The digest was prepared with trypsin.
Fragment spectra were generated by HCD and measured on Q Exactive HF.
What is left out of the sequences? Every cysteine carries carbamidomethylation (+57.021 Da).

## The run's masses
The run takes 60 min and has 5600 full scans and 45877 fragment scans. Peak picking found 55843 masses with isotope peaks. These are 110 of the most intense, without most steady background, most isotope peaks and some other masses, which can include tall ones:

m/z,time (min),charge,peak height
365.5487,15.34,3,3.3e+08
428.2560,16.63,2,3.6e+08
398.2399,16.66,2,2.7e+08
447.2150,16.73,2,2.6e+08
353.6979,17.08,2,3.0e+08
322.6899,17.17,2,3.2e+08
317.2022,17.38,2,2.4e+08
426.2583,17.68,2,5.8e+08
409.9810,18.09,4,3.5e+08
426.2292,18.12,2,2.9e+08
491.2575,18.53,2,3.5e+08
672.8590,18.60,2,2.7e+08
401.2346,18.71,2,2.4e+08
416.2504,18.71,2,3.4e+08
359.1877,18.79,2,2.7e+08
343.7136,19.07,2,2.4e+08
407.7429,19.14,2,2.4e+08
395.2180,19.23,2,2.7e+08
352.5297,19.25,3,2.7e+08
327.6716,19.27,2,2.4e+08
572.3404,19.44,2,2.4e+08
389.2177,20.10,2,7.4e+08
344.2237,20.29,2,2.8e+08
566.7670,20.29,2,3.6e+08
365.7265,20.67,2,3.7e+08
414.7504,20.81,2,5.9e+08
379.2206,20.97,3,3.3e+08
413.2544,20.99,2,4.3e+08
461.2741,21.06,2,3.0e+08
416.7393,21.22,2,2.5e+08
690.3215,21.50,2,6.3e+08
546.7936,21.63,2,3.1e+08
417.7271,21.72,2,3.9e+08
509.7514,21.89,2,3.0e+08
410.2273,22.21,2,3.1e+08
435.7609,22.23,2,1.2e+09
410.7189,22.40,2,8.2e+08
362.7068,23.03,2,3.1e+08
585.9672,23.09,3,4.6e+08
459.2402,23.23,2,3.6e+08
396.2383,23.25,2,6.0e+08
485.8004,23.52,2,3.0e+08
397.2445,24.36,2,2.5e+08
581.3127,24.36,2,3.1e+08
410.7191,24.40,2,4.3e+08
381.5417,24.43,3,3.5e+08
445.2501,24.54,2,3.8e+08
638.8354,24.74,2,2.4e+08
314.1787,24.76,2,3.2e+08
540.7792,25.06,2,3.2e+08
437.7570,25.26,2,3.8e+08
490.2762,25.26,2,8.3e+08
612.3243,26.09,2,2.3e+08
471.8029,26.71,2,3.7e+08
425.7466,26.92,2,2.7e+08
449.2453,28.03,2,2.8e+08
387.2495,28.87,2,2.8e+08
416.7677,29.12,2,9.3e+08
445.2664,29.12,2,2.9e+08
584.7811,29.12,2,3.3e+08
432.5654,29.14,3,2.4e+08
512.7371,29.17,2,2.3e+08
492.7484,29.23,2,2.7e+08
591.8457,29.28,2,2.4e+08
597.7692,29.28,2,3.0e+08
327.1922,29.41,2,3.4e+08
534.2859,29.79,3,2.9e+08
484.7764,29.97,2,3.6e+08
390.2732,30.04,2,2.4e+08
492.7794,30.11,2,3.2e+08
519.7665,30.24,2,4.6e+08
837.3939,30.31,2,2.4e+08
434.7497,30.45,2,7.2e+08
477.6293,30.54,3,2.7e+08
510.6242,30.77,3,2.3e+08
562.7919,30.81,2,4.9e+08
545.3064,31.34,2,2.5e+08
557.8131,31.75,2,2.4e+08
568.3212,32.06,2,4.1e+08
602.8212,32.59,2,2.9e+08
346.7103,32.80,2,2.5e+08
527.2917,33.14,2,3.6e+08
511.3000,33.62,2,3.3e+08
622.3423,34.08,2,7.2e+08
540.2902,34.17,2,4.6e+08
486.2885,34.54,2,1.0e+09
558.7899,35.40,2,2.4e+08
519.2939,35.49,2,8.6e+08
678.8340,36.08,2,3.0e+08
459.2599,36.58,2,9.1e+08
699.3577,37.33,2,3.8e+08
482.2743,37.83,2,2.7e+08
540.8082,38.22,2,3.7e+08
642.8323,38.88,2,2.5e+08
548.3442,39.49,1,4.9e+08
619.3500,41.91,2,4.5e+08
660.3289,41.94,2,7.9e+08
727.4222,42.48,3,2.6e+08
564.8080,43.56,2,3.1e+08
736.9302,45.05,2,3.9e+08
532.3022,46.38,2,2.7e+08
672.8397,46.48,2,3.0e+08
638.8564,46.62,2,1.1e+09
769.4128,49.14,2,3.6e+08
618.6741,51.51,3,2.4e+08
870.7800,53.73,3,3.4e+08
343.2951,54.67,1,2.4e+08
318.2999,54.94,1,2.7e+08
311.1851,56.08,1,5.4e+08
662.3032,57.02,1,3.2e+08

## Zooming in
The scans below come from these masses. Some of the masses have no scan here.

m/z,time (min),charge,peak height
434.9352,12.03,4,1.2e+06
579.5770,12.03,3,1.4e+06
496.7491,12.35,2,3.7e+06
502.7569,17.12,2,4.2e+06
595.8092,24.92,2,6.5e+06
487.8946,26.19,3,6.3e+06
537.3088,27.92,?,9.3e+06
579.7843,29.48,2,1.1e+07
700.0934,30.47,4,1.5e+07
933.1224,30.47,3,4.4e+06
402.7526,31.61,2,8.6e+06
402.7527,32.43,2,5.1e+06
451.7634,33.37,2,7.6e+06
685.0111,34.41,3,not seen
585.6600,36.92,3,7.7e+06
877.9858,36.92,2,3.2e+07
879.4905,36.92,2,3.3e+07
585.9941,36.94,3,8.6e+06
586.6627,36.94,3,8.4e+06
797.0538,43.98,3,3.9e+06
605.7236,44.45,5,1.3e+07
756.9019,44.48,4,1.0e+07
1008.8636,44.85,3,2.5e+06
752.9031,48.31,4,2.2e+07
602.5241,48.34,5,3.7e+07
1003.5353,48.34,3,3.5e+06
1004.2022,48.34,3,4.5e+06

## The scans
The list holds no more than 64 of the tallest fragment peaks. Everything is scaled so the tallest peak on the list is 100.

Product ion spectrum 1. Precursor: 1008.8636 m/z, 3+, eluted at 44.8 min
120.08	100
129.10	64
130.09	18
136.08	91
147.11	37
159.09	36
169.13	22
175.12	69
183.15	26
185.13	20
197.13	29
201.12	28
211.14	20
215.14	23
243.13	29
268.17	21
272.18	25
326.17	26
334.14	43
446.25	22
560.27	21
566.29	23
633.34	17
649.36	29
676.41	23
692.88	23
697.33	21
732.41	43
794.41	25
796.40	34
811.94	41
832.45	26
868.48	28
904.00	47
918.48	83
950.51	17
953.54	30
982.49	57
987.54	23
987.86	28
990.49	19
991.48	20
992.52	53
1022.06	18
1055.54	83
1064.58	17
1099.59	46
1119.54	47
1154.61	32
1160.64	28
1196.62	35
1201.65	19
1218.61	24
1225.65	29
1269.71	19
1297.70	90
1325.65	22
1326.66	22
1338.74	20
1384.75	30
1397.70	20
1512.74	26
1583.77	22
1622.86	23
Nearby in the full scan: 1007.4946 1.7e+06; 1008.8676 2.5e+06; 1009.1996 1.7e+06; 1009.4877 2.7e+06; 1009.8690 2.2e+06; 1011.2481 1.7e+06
Potential peptides:
* LSDLHLDRPIHPLDLAVHWVEFVM(ox)R - 0.99
Fragment matches: 120.08 imm F; 159.09 imm W; 175.12 y1; 201.12 b2; 326.17 internal-PLD; 560.27 y8++; 566.29 b5; 633.34 y5-CH4SO; 649.36 b11++; 697.33 y5; 732.41 y6-CH4SO; 794.41 b7; 796.40 y6; 811.94 b14++; 868.48 b15++; 904.00 b16++; 918.48 y7-CH4SO; 950.51 b8; 953.54 b17++; 982.49 y7; 1022.06 b18++; 1055.54 y8-CH4SO; 1119.54 y8; 1154.61 y9-CH4SO; 1160.64 b10; 1218.61 y9; 1225.65 y10-CH4SO; 1269.71 a11; 1297.70 b11; 1338.74 y11-CH4SO; 1622.86 b14

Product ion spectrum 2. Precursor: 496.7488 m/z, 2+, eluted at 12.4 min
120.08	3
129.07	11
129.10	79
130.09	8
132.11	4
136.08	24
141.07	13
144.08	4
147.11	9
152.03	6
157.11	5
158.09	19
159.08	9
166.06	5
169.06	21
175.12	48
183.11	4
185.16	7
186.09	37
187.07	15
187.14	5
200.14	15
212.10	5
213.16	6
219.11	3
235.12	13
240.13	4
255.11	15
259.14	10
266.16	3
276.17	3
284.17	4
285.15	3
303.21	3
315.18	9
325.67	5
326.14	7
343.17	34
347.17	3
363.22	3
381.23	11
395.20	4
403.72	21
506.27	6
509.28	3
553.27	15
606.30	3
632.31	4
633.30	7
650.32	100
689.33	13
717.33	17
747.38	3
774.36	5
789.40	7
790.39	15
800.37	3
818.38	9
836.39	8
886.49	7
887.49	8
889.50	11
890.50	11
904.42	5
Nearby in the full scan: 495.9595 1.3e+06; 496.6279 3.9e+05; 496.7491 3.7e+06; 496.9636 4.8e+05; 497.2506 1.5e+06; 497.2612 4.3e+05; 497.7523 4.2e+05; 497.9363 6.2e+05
Potential peptides: unidentified

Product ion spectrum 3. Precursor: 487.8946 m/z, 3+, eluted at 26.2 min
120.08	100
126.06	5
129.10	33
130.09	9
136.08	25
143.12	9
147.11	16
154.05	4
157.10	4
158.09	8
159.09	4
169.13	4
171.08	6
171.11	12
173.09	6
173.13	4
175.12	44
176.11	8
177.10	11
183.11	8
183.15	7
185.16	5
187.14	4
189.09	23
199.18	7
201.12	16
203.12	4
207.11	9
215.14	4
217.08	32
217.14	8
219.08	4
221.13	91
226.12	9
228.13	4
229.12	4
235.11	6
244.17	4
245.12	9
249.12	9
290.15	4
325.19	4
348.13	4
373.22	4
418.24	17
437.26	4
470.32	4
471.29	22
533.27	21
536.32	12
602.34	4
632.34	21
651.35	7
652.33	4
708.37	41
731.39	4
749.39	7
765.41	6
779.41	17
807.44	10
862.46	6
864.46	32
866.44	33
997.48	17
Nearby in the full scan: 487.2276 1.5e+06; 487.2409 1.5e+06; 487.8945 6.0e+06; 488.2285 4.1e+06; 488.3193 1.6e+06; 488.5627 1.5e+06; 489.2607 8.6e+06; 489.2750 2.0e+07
Potential peptides:
* TFSEMSFVDKDR - 0.99
Fragment matches: 120.08 imm F; 158.09 y1-NH3; 175.12 y1; 189.09 internal-SE-CO; 207.11 internal-FS-CO; 217.08 internal-SE; 219.08 internal-MS; 221.13 a2; 235.11 internal-FS; 249.12 b2; 290.15 y2; 418.24 y3; 533.27 y4; 632.34 y5; 779.41 y6; 866.44 y7; 997.48 y8

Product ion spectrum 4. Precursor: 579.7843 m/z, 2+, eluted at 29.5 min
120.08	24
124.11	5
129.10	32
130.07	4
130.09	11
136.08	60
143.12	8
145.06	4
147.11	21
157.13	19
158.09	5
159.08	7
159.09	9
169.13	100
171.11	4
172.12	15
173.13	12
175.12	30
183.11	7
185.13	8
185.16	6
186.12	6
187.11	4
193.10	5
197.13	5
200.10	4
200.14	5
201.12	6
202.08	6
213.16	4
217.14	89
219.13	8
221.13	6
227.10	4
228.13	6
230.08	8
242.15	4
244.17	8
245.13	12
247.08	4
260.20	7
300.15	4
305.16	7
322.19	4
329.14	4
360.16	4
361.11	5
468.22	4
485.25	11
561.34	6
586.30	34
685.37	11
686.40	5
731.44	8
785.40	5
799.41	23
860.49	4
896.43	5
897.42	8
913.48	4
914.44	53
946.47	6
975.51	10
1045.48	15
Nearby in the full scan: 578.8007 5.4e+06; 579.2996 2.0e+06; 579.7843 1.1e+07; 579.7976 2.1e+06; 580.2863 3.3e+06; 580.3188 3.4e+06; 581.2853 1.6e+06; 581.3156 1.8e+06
Potential peptides:
* LMDNVTYFR - 0.99
Fragment matches: 120.08 imm F; 136.08 imm Y; 158.09 y1-NH3; 173.13 internal-VT-CO; 175.12 y1; 183.11 internal-VT-H2O; 201.12 internal-VT; 202.08 internal-DN-CO; 217.14 a2; 230.08 internal-DN; 245.13 b2; 247.08 internal-MD; 305.16 y2-NH3; 329.14 internal-DNV; 360.16 b3; 361.11 internal-MDN; 468.22 y3-NH3; 485.25 y3; 586.30 y4; 685.37 y5; 799.41 y6; 896.43 y7-H2O; 897.42 y7-NH3; 914.44 y7; 1045.48 y8

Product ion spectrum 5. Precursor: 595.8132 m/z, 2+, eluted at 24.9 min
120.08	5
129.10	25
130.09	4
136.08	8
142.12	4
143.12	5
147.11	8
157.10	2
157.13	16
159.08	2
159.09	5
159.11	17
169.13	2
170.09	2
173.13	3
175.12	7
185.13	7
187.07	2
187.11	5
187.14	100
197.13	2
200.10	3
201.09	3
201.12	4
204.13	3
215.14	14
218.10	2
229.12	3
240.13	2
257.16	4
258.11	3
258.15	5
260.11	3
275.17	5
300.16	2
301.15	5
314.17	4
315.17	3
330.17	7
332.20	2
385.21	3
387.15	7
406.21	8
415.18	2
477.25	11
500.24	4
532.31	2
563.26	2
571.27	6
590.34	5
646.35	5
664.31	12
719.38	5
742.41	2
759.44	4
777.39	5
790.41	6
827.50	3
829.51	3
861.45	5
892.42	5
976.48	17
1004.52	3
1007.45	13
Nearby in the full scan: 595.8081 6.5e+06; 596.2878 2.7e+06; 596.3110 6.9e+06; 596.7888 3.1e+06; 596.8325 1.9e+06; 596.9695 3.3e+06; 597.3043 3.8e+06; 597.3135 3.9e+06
Potential peptides:
* SVNMINSLQGK - 0.99
Fragment matches: 129.10 y1-H2O; 130.09 y1-NH3; 147.11 y1; 159.11 a2; 187.11 b2; 204.13 y2; 258.15 y5-NH3++; 301.15 b3; 315.17 y3-NH3; 332.20 y3; 532.31 y5; 646.35 y6; 742.41 y7-NH3; 759.44 y7; 1004.52 y9
Apparently also in the isolation window: TIDAAEIAMQK (2+), giving 215.14 b2; 275.17 y2; 330.17 b3; 406.21 y3; 477.25 y4; 590.34 y5; 719.38 y6; 790.41 y7; 861.45 y8; 976.48 y9

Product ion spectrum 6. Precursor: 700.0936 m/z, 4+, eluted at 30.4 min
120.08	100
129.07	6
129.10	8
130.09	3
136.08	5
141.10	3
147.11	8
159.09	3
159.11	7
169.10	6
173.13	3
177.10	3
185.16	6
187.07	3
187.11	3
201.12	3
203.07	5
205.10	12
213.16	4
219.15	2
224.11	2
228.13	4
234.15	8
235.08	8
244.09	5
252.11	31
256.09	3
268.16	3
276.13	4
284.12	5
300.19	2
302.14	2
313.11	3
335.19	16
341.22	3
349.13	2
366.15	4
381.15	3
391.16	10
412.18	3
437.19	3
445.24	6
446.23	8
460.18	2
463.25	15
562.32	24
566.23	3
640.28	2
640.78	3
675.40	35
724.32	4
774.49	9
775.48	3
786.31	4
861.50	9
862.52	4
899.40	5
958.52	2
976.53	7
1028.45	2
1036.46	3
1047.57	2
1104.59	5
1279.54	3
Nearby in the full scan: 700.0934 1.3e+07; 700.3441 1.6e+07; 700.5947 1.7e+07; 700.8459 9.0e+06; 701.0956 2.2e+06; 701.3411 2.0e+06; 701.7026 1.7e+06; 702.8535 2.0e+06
Potential peptides:
* NHNAEGYIHQDPAVFGADSVLVQTSK - 0.99
Fragment matches: 120.08 imm F; 129.07 internal-GA; 129.10 y1-H2O; 130.09 y1-NH3; 136.08 imm Y; 141.10 internal-PA-CO; 147.11 y1; 159.09 y3-H2O++; 159.11 internal-SV-CO; 169.10 internal-PA; 177.10 internal-FG-CO; 185.16 internal-VL-CO; 187.07 internal-EG; 187.11 internal-SV; 203.07 internal-DS; 205.10 internal-FG; 213.16 internal-VL; 224.11 a2; 228.13 internal-VQ; 234.15 y2; 235.08 b2-NH3; 244.09 internal-QD; 252.11 b2; 268.16 internal-PAV; 276.13 internal-FGA; 284.12 internal-DPA; 300.19 internal-SVL; 302.14 internal-DSV; 335.19 y3; 341.22 internal-LVQ; 349.13 b3-NH3; 366.15 b3; 381.15 internal-HQD; 391.16 internal-FGAD; 412.18 internal-QDPA; 437.19 b4; 445.24 y4-H2O; 446.23 y4-NH3; 463.25 y4; 562.32 y5; 566.23 b5; 640.28 b11++; 640.78 b11++ iso1; 675.40 y6; 724.32 b13++; 786.31 b7; 861.50 y8; 899.40 b8; 958.52 y9-H2O; 976.53 y9; 1036.46 b9; 1047.57 y10; 1104.59 y11; 1279.54 b11

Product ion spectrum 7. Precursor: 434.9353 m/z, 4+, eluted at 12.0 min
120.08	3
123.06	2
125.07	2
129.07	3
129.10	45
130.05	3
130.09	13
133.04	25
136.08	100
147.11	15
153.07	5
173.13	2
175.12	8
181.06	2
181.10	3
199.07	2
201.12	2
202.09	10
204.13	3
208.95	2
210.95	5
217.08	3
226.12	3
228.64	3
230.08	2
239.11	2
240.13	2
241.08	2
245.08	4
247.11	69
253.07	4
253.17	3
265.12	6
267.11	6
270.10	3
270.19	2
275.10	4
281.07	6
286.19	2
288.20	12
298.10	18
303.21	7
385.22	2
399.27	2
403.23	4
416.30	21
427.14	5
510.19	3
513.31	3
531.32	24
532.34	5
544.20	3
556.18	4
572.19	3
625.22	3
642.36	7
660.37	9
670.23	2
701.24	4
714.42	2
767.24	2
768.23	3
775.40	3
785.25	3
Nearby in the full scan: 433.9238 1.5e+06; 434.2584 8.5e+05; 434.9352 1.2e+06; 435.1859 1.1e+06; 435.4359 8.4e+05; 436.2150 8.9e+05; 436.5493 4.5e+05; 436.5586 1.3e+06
Potential peptides:
* EYCHEENDEDLRK - 0.99
Fragment matches: 129.10 y1-H2O; 130.09 y1-NH3; 133.04 imm C(cam); 136.08 imm Y; 147.11 y1; 217.08 internal-DE-CO; 230.08 internal-ND; 239.11 internal-HE-CO; 245.08 internal-DE; 265.12 a2; 267.11 internal-HE; 270.10 internal-CH-CO; 270.19 internal-LR; 275.10 b2-H2O; 286.19 y2-NH3; 298.10 internal-CH; 303.21 y2; 385.22 internal-DLR; 399.27 y3-NH3; 416.30 y3; 427.14 internal-CHE; 513.31 y4-H2O; 531.32 y4; 556.18 internal-CHEE; 572.19 b4-H2O; 642.36 y5-H2O; 660.37 y5; 701.24 b5-H2O; 775.40 y6

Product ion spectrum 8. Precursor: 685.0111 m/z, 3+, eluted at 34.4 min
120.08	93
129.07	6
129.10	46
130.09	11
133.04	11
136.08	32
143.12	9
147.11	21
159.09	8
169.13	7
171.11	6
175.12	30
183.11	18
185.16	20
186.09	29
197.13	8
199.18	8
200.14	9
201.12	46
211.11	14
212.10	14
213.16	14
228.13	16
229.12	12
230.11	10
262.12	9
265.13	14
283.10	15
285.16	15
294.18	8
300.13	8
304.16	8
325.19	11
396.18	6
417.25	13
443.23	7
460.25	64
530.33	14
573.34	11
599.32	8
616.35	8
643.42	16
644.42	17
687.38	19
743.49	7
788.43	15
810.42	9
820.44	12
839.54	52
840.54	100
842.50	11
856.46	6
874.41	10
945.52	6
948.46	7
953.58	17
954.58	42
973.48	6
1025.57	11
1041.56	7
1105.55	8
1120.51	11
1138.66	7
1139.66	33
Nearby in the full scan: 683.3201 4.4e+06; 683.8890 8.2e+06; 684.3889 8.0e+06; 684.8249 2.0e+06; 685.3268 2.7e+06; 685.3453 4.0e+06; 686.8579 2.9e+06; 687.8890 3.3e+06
Potential peptides:
* KYPNIFGIGDCTNLPTSR - 0.99
Fragment matches: 120.08 imm F; 133.04 imm C(cam); 136.08 imm Y; 175.12 y1; 228.13 internal-GIG; 325.19 internal-PNI; 443.23 y4-NH3; 460.25 y4; 573.34 y5; 599.32 b5-NH3; 616.35 b5; 687.38 y6; 788.43 y7; 820.44 b7; 948.46 y8; 1120.51 y10

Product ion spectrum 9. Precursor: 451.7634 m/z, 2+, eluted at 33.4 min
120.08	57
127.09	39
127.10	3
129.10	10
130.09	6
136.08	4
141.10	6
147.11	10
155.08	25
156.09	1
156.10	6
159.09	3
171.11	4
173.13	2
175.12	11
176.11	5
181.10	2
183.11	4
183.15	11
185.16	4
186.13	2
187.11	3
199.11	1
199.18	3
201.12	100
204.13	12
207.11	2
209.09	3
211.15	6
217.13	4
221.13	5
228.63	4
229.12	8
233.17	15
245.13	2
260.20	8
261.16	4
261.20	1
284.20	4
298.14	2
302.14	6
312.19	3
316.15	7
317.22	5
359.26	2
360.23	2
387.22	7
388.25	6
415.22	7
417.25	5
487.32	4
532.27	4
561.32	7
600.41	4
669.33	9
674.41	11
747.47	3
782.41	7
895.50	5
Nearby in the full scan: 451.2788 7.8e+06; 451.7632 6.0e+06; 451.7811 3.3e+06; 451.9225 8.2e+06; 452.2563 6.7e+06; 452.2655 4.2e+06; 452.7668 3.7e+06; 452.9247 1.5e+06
Potential peptides:
* DIISDVIK - 0.95
Fragment matches: 129.10 y1-H2O; 130.09 y1-NH3; 147.11 y1; 201.12 a2; 229.12 b2; 260.20 y2; 298.14 internal-ISD-H2O; 316.15 internal-ISD; 359.26 y3; 415.22 internal-ISDV; 561.32 y5; 674.41 y6
Apparently also in the isolation window: GPFLVALGK (2+), giving 155.08 b2; 204.13 y2; 317.22 y3; 388.25 y4; 487.32 y5; 600.41 y6

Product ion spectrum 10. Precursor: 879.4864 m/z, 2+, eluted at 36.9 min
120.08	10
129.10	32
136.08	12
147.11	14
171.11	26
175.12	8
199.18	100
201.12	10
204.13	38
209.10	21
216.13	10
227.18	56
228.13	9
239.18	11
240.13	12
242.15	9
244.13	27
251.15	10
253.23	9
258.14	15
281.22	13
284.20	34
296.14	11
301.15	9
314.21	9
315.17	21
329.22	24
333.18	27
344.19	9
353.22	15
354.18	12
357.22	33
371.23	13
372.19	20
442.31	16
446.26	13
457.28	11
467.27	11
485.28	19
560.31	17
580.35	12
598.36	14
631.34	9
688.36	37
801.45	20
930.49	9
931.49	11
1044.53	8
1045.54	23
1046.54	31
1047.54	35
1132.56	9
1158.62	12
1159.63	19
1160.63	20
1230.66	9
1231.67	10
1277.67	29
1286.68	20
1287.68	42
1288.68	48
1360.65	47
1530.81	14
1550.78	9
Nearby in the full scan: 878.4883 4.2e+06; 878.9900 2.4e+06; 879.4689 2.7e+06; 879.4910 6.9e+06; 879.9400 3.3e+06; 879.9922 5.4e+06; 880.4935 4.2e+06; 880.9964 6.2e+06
Potential peptides:
* ILSGVGAIN(deam)ELGANIEGK with an M+2 precursor - 0.85
Fragment matches: 129.10 y1-H2O; 147.11 y1; 199.18 a2; 204.13 y2; 227.18 b2; 228.13 internal-VGA; 240.13 internal-LSG-H2O; 242.15 internal-GAI; 244.13 internal-SGV; 258.14 internal-LSG; 301.15 internal-SGVG; 314.21 b3; 315.17 y3-H2O; 333.18 y3; 353.22 b4-H2O; 357.22 internal-LSGV; 371.23 b4; 446.26 y4; 560.31 y5; 580.35 b7-H2O; 598.36 b7; 631.34 y6; 688.36 y7; 801.45 y8; 930.49 y9; 931.49 y9 iso1; 1045.54 y10; 1046.54 y10 iso1; 1047.54 y10 iso2; 1158.62 y11; 1159.63 y11 iso1; 1160.63 y11 iso2; 1286.68 y13; 1287.68 y13 iso1; 1288.68 y13 iso2

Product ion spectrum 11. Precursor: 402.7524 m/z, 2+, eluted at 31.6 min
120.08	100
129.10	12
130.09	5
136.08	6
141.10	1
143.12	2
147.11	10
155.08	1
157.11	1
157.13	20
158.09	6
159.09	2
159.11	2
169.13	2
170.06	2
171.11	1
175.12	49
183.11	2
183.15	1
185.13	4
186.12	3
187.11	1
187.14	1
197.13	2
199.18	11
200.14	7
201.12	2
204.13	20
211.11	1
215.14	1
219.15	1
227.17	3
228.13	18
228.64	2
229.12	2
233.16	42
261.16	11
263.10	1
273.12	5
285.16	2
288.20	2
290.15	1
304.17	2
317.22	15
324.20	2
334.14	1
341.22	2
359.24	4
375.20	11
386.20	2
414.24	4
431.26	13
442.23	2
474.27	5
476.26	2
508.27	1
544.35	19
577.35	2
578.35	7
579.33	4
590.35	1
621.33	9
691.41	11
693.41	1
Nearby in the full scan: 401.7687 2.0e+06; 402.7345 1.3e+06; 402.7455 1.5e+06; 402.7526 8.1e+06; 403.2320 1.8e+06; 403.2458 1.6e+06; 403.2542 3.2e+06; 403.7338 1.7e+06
Potential peptides:
* LFLNLGK - 0.90
* LFINLGK - 0.05
Leucine and isoleucine cannot be told apart here.
Fragment matches, assuming the first: 120.08 imm F; 129.10 y1-H2O; 130.09 y1-NH3; 143.12 internal-LG-CO; 147.11 y1; 171.11 internal-LG; 186.12 y2-H2O; 187.11 y2-NH3; 200.14 internal-LN-CO; 204.13 y2; 228.13 internal-LN; 233.16 a2; 261.16 b2; 285.16 internal-NLG; 317.22 y3; 341.22 internal-LNL; 375.20 internal-FLN; 414.24 y4-NH3; 431.26 y4; 544.35 y5; 691.41 y6

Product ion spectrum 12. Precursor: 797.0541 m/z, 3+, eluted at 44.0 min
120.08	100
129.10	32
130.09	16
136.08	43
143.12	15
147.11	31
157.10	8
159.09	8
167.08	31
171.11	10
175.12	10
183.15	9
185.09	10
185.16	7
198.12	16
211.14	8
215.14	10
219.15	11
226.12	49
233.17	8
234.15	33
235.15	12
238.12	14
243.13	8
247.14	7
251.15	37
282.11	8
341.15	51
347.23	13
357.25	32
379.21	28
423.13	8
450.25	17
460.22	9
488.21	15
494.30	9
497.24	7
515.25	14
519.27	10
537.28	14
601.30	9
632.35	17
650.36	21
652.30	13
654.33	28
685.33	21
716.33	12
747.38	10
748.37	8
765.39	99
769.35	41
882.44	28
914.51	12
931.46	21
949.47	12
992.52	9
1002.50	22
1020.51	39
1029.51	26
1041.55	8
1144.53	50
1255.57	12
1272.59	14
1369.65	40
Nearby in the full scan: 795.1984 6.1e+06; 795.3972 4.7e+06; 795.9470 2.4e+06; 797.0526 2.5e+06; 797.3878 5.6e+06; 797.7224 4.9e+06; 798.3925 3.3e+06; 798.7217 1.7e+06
Potential peptides:
* LHQASLDPSAPQDFIDCFLSK - 0.99
Fragment matches: 120.08 imm F; 129.10 y1-H2O; 130.09 y1-NH3; 147.11 y1; 157.10 internal-PS-CO; 167.08 internal-PS-H2O; 185.09 internal-PS; 198.12 internal-PQ-CO; 226.12 internal-PQ; 234.15 y2; 251.15 b2; 341.15 internal-PQD; 347.23 y3; 379.21 b3; 423.13 internal-DCF; 450.25 b4; 488.21 internal-PQDF; 494.30 y4; 519.27 b5-H2O; 537.28 b5; 601.30 internal-PQDFI; 632.35 b6-H2O; 650.36 b6; 654.33 y5; 685.33 y11++; 716.33 internal-PQDFID; 747.38 b7-H2O; 765.39 b7; 769.35 y6; 882.44 y7; 931.46 b9-H2O; 949.47 b9; 992.52 a10; 1002.50 b10-H2O; 1020.51 b10; 1029.51 y8; 1144.53 y9; 1255.57 y10-NH3; 1272.59 y10; 1369.65 y11

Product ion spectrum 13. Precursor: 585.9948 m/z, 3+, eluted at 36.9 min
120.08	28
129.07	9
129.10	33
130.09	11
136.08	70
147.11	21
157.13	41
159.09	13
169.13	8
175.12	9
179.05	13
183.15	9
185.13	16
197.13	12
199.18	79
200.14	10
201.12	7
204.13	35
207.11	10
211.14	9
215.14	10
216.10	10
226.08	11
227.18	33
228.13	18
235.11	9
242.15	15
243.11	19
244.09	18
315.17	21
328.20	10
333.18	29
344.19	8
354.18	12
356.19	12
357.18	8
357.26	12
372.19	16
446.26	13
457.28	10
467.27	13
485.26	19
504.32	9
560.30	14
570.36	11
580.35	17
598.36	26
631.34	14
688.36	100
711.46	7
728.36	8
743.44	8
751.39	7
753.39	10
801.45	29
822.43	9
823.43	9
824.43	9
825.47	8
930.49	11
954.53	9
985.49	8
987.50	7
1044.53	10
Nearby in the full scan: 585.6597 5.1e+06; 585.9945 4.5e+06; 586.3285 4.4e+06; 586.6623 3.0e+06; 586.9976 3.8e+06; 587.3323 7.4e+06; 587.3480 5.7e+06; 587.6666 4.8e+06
Potential peptides:
* ILSGVGAINELGANIEGK with an M+1 precursor - 0.99
Fragment matches: 129.07 internal-GA; 129.10 y1-H2O; 130.09 y1-NH3; 147.11 y1; 157.13 internal-AI-CO; 185.13 internal-AI; 199.18 a2; 200.14 internal-IN-CO; 201.12 internal-LS; 204.13 y2; 216.10 internal-NE-CO; 226.08 internal-NE-H2O; 227.18 b2; 228.13 internal-IN; 242.15 internal-GAI; 243.11 internal-GAN; 244.09 internal-NE; 315.17 y3-H2O; 333.18 y3; 356.19 internal-GAIN; 357.18 internal-INE; 446.26 y4; 560.30 y5; 570.36 a7; 580.35 b7-H2O; 598.36 b7; 631.34 y6; 688.36 y7; 801.45 y8; 930.49 y9; 954.53 b10; 1044.53 y10

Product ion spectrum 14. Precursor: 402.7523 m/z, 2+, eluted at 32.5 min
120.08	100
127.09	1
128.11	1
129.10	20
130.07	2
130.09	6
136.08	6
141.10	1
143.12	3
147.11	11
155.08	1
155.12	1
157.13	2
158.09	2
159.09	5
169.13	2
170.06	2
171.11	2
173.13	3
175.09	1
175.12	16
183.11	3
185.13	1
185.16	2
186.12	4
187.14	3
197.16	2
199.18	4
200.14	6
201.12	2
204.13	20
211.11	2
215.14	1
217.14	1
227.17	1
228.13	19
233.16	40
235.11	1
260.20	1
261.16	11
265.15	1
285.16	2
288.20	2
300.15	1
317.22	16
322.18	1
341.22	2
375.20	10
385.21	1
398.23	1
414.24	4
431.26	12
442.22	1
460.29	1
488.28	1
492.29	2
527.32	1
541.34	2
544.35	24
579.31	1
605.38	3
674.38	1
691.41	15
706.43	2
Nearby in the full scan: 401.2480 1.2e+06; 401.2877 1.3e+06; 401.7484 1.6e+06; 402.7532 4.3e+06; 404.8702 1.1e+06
The same precursor as scan 11. Recurring here: that scan's b2, y1, y2, y3, y4, y5 and y6.
Potential peptides:
* LFLNLGK - 0.90
* LFINLGK - 0.05
Leucine and isoleucine cannot be told apart here.
Fragment matches, assuming the first: 120.08 imm F; 129.10 y1-H2O; 130.09 y1-NH3; 143.12 internal-LG-CO; 147.11 y1; 171.11 internal-LG; 186.12 y2-H2O; 200.14 internal-LN-CO; 204.13 y2; 228.13 internal-LN; 233.16 a2; 261.16 b2; 317.22 y3; 341.22 internal-LNL; 375.20 internal-FLN; 414.24 y4-NH3; 431.26 y4; 488.28 b4; 527.32 y5-NH3; 544.35 y5; 674.38 y6-NH3; 691.41 y6

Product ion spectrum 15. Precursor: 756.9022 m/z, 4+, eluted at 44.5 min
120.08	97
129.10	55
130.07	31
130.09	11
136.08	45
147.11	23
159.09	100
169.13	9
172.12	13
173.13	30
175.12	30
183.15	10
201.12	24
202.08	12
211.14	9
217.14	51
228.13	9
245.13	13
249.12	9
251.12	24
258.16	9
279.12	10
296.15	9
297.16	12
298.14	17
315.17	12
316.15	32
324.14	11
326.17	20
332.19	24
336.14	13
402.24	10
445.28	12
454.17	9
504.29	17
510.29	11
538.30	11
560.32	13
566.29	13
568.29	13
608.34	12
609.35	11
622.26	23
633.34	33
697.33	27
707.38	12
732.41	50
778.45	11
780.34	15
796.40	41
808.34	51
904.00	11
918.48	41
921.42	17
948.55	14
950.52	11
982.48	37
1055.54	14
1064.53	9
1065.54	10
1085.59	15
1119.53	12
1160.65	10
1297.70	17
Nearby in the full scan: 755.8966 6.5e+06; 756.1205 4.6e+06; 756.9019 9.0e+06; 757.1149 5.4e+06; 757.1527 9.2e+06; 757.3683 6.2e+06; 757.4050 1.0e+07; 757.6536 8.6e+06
Same neutral mass as scan 1, in a different charge state and at about the same time. Recurring here: scan 1's b10, b11, b16++, y1, y5, y6, y7 and y8.
Potential peptides:
* LSDLHLDRPIHPLDLAVHWVEFVM(ox)R - 0.99
Fragment matches: 120.08 imm F; 159.09 imm W; 173.13 a2; 175.12 y1; 201.12 b2; 298.14 b3-H2O; 316.15 b3; 326.17 internal-PLD; 504.29 y4-CH4SO; 510.29 internal-PLDLA; 538.30 a5; 566.29 b5; 568.29 y4; 633.34 y5-CH4SO; 697.33 y5; 732.41 y6-CH4SO; 796.40 y6; 904.00 b16++; 918.48 y7-CH4SO; 950.52 b8; 982.48 y7; 1055.54 y8-CH4SO; 1119.53 y8; 1160.65 b10; 1297.70 b11

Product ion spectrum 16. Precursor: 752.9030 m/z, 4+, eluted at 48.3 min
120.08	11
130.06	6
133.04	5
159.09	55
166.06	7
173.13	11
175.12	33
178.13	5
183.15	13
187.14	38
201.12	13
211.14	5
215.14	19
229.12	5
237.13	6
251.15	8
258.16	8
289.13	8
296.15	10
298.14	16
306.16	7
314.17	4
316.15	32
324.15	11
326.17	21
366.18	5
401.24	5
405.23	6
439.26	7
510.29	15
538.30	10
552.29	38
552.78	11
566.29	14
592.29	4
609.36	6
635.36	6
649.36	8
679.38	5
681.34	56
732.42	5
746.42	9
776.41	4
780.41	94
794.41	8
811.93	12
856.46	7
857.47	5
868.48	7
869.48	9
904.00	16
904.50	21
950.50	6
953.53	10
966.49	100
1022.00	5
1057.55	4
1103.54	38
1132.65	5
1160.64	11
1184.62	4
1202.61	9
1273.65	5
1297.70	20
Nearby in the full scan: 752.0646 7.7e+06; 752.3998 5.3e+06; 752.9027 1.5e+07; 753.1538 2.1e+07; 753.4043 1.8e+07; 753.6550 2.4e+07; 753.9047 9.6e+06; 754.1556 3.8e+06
Relative to scan 1, this peptide measures about 15.99 Da lighter. The peaks in common include scan 1's b10, b11, b11++, b14++, b15++, b16++, b17++ and y1. Moved by the same mass: that scan's y5 to 681.34, y6 to 780.41, y7 to 966.49, y8 to 1103.54, y9 to 1202.61.
Potential peptides:
* LSDLHLDRPIHPLDLAVHWVEFVMR - 0.99
Fragment matches: 120.08 imm F; 159.09 imm W; 173.13 a2; 175.12 y1; 183.15 internal-PI-CO; 201.12 b2; 211.14 internal-PI; 229.12 internal-DL; 237.13 internal-VH; 251.15 internal-LH; 289.13 y2-NH3; 296.15 internal-HW-CO; 298.14 b3-H2O; 306.16 y2; 316.15 b3; 324.15 internal-HW; 326.17 internal-PLD; 366.18 internal-DLH; 405.23 y3; 439.26 internal-PLDL; 510.29 internal-PLDLA; 538.30 a5; 552.29 y4; 566.29 b5; 609.36 internal-PLDLAV; 649.36 b11++; 679.38 b6; 681.34 y5; 780.41 y6; 794.41 b7; 811.93 b14++; 856.46 y14++; 868.48 b15++; 904.00 b16++; 904.50 b16++ iso1; 950.50 b8; 953.53 b17++; 966.49 y7; 1103.54 y8; 1132.65 a10; 1160.64 b10; 1202.61 y9; 1273.65 y10; 1297.70 b11

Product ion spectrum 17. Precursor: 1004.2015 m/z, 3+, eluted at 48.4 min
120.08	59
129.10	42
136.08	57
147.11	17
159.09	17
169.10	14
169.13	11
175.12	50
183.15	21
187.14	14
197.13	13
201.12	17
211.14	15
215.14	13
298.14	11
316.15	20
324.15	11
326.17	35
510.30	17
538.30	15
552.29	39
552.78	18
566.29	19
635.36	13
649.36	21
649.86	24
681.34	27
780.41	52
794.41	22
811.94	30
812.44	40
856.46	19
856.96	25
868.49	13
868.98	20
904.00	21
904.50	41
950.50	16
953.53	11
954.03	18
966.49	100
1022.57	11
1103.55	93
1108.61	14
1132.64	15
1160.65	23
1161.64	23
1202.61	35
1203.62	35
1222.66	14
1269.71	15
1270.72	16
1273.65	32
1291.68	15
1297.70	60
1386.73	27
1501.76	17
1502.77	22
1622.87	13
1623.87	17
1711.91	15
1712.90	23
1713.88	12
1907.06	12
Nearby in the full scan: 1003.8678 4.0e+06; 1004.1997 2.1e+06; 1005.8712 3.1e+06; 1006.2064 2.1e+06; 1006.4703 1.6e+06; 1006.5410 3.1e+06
Potential peptides:
* LSDLHLDRPIHPLDLAVHWVEFVMR with an M+2 precursor - 0.99
Fragment matches: 120.08 imm F; 159.09 imm W; 175.12 y1; 183.15 internal-PI-CO; 201.12 b2; 211.14 internal-PI; 298.14 b3-H2O; 316.15 b3; 324.15 internal-HW; 326.17 internal-PLD; 510.30 internal-PLDLA; 538.30 a5; 552.29 y4; 566.29 b5; 649.36 b11++; 649.86 b11++ iso1; 681.34 y5; 780.41 y6; 794.41 b7; 811.94 b14++; 812.44 b14++ iso1; 856.46 y14++; 856.96 y14++ iso1; 868.49 b15++; 868.98 b15++ iso1; 904.00 b16++; 904.50 b16++ iso1; 950.50 b8; 953.53 b17++; 954.03 b17++ iso1; 966.49 y7; 1103.55 y8; 1160.65 b10; 1161.64 b10 iso1; 1202.61 y9; 1203.62 y9 iso1; 1269.71 a11; 1270.72 a11 iso1; 1273.65 y10; 1297.70 b11; 1386.73 y11; 1501.76 y12; 1502.77 y12 iso1; 1622.87 b14; 1623.87 b14 iso1; 1711.91 y14; 1712.90 y14 iso1

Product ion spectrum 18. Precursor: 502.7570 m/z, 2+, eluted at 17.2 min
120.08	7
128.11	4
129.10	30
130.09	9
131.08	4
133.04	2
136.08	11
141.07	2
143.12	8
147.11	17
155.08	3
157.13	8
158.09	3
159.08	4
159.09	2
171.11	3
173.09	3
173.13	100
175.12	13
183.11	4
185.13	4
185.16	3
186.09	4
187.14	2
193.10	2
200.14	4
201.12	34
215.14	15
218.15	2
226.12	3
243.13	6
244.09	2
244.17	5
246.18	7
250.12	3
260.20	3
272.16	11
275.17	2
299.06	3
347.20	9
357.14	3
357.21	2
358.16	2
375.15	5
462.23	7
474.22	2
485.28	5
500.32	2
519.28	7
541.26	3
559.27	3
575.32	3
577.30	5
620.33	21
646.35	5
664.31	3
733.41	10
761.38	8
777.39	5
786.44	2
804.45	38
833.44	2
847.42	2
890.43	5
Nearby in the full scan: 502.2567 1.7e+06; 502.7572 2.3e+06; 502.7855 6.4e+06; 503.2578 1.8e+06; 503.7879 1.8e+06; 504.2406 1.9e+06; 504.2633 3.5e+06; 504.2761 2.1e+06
Potential peptides: not identified

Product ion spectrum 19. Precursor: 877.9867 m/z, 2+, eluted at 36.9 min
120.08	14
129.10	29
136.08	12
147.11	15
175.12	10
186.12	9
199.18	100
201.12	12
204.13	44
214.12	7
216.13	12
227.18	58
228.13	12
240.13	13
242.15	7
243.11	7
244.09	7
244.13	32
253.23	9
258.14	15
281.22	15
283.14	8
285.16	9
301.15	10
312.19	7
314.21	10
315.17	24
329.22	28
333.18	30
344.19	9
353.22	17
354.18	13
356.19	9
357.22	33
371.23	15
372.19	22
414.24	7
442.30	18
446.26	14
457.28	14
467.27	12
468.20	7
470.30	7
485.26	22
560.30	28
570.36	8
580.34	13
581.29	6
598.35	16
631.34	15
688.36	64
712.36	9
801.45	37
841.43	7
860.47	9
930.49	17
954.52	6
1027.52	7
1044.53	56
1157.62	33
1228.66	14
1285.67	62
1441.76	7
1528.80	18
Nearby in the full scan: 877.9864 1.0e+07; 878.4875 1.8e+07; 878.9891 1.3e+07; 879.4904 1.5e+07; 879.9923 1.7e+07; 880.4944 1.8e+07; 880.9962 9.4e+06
Potential peptides:
* ILSGVGAINELGANIEGK - 0.99
Fragment matches: 129.10 y1-H2O; 147.11 y1; 186.12 y2-H2O; 199.18 a2; 201.12 internal-LS; 204.13 y2; 214.12 internal-GVG; 227.18 b2; 228.13 internal-IN; 240.13 internal-LSG-H2O; 242.15 internal-GAI; 243.11 internal-GAN; 244.09 internal-NE; 244.13 internal-SGV; 258.14 internal-LSG; 285.16 internal-GVGA; 301.15 internal-SGVG; 314.21 b3; 315.17 y3-H2O; 333.18 y3; 353.22 b4-H2O; 356.19 internal-GAIN; 371.23 b4; 442.30 a5; 446.26 y4; 470.30 b5; 560.30 y5; 580.34 b7-H2O; 631.34 y6; 688.36 y7; 801.45 y8; 930.49 y9; 1044.53 y10; 1157.62 y11; 1228.66 y12; 1285.67 y13; 1441.76 y15; 1528.80 y16

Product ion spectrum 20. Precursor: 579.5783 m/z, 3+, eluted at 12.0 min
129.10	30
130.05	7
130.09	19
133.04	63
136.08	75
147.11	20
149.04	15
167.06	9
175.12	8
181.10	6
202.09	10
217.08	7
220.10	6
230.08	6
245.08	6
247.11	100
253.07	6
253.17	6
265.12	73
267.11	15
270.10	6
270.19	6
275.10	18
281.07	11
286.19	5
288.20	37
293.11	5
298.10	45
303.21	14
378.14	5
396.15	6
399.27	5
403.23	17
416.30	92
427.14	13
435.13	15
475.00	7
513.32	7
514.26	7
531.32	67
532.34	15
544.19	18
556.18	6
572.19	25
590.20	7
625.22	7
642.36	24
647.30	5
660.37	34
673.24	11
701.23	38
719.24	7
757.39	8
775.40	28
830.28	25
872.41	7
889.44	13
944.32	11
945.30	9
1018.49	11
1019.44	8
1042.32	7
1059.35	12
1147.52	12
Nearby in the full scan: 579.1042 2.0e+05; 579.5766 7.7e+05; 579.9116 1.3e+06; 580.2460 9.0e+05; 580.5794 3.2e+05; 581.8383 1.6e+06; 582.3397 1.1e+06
Same neutral mass as scan 7, at another charge and at about the same time. Shared peaks include scan 7's y1, y2, y3, y4, y5 and y6.
Potential peptides:
* EYCHEENDEDLRK - 0.99
Fragment matches: 129.10 y1-H2O; 130.09 y1-NH3; 133.04 imm C(cam); 136.08 imm Y; 147.11 y1; 217.08 internal-DE-CO; 230.08 internal-ND; 245.08 internal-DE; 265.12 a2; 267.11 internal-HE; 270.10 internal-CH-CO; 270.19 internal-LR; 275.10 b2-H2O; 286.19 y2-NH3; 293.11 b2; 298.10 internal-CH; 303.21 y2; 378.14 internal-HEE-H2O; 396.15 internal-HEE; 399.27 y3-NH3; 416.30 y3; 427.14 internal-CHE; 435.13 b3-H2O; 513.32 y4-H2O; 531.32 y4; 556.18 internal-CHEE; 572.19 b4-H2O; 642.36 y5-H2O; 660.37 y5; 701.23 b5-H2O; 719.24 b5; 757.39 y6-H2O; 775.40 y6; 830.28 b6-H2O; 872.41 y7-NH3; 889.44 y7; 944.32 b7-H2O; 945.30 b7-NH3; 1059.35 b8-H2O; 1147.52 y9

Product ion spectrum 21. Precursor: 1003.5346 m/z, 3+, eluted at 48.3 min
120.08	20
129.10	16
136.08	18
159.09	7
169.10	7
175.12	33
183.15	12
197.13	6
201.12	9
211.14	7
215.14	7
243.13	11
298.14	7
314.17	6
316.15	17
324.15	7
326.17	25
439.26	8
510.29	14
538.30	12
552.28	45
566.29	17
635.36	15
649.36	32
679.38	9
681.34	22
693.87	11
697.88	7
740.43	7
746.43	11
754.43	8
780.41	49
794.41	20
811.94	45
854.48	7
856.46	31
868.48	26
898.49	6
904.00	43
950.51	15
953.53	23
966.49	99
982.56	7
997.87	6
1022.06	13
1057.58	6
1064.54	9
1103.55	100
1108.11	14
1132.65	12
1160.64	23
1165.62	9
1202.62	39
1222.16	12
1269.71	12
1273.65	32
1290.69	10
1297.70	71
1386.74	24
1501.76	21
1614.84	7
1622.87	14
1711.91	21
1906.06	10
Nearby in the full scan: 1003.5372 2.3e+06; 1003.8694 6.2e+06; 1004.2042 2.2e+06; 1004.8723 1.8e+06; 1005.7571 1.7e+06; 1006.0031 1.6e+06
The same neutral mass as scan 16, in a different charge state and at about the same time. Shared peaks include that scan's y1, y5, y6, y7, y8, y9, y10 and y14++.
Potential peptides:
* LSDLHLDRPIHPLDLAVHWVEFVMR - 0.99
Fragment matches: 120.08 imm F; 159.09 imm W; 175.12 y1; 183.15 internal-PI-CO; 201.12 b2; 211.14 internal-PI; 298.14 b3-H2O; 316.15 b3; 324.15 internal-HW; 326.17 internal-PLD; 439.26 internal-PLDL; 510.29 internal-PLDLA; 538.30 a5; 566.29 b5; 649.36 b11++; 679.38 b6; 681.34 y5; 693.87 y11++; 697.88 b12++; 754.43 b13++; 780.41 y6; 794.41 b7; 811.94 b14++; 856.46 y14++; 868.48 b15++; 898.49 y22+++; 904.00 b16++; 950.51 b8; 953.53 b17++; 966.49 y7; 997.87 p-NH3+++; 1022.06 b18++; 1103.55 y8; 1108.11 y18++; 1132.65 a10; 1160.64 b10; 1165.62 y19++; 1202.62 y9; 1222.16 y20++; 1269.71 a11; 1273.65 y10; 1290.69 y21++; 1297.70 b11; 1386.74 y11; 1501.76 y12; 1614.84 y13; 1622.87 b14; 1711.91 y14; 1906.06 b17

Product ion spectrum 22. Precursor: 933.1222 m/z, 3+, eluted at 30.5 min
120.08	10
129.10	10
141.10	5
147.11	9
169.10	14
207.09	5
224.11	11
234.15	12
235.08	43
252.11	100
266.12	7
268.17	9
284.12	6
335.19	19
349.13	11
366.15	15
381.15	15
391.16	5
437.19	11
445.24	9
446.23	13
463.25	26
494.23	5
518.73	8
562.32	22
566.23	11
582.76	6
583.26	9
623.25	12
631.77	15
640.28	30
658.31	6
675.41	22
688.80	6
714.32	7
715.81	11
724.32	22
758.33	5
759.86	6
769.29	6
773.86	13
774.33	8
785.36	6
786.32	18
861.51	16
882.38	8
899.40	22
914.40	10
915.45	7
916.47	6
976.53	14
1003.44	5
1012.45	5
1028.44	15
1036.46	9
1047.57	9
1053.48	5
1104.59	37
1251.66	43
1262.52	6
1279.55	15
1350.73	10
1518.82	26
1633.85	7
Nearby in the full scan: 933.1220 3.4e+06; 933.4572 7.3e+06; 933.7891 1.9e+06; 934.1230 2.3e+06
The same neutral mass as scan 6, in a different charge state and at about the same time. The peaks in common include scan 6's y3, y4, y5, y6, y8, y9, y10 and y11.
Potential peptides:
* NHNAEGYIHQDPAVFGADSVLVQTSK - 0.99
Fragment matches: 120.08 imm F; 129.10 y1-H2O; 141.10 internal-PA-CO; 147.11 y1; 169.10 internal-PA; 224.11 a2; 234.15 y2; 235.08 b2-NH3; 252.11 b2; 266.12 internal-HQ; 268.17 internal-PAV; 284.12 internal-DPA; 335.19 y3; 349.13 b3-NH3; 366.15 b3; 381.15 internal-HQD; 391.16 internal-FGAD; 437.19 b4; 445.24 y4-H2O; 446.23 y4-NH3; 463.25 y4; 494.23 internal-IHQD; 518.73 b9++; 562.32 y5; 566.23 b5; 582.76 b10++; 623.25 b6; 631.77 b11-NH3++; 640.28 b11++; 675.41 y6; 688.80 b12++; 715.81 b13-NH3++; 724.32 b13++; 758.33 a7; 769.29 b7-NH3; 773.86 b14++; 786.32 b7; 861.51 y8; 882.38 b8-NH3; 899.40 b8; 976.53 y9; 1003.44 b19-H2O++; 1012.45 b19++; 1036.46 b9; 1047.57 y10; 1104.59 y11; 1251.66 y12; 1262.52 b11-NH3; 1279.55 b11; 1350.73 y13; 1518.82 y15; 1633.85 y16

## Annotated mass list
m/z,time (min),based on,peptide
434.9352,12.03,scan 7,EYCHEENDEDLRK
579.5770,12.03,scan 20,EYCHEENDEDLRK
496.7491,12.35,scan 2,not assigned
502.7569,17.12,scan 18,not assigned
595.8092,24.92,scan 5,SVNMINSLQGK
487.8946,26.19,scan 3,TFSEMSFVDKDR
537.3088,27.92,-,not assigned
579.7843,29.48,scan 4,LMDNVTYFR
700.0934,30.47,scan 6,NHNAEGYIHQDPAVFGADSVLVQTSK
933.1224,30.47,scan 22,NHNAEGYIHQDPAVFGADSVLVQTSK
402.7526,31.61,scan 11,LFLNLGK
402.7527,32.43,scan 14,LFLNLGK
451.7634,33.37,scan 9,DIISDVIK
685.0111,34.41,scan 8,KYPNIFGIGDCTNLPTSR
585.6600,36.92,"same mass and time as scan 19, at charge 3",ILSGVGAINELGANIEGK
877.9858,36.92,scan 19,ILSGVGAINELGANIEGK
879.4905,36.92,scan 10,ILSGVGAIN(deam)ELGANIEGK with an M+2 precursor
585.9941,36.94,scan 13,ILSGVGAINELGANIEGK with an M+1 precursor
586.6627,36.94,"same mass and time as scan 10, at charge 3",ILSGVGAIN(deam)ELGANIEGK with an M+2 precursor
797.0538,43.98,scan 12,LHQASLDPSAPQDFIDCFLSK
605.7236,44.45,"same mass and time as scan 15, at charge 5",LSDLHLDRPIHPLDLAVHWVEFVM(ox)R
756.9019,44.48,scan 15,LSDLHLDRPIHPLDLAVHWVEFVM(ox)R
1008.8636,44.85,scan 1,LSDLHLDRPIHPLDLAVHWVEFVM(ox)R
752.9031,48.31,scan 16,LSDLHLDRPIHPLDLAVHWVEFVMR
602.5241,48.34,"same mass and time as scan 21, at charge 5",LSDLHLDRPIHPLDLAVHWVEFVMR
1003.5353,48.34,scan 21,LSDLHLDRPIHPLDLAVHWVEFVMR
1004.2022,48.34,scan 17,LSDLHLDRPIHPLDLAVHWVEFVMR with an M+2 precursor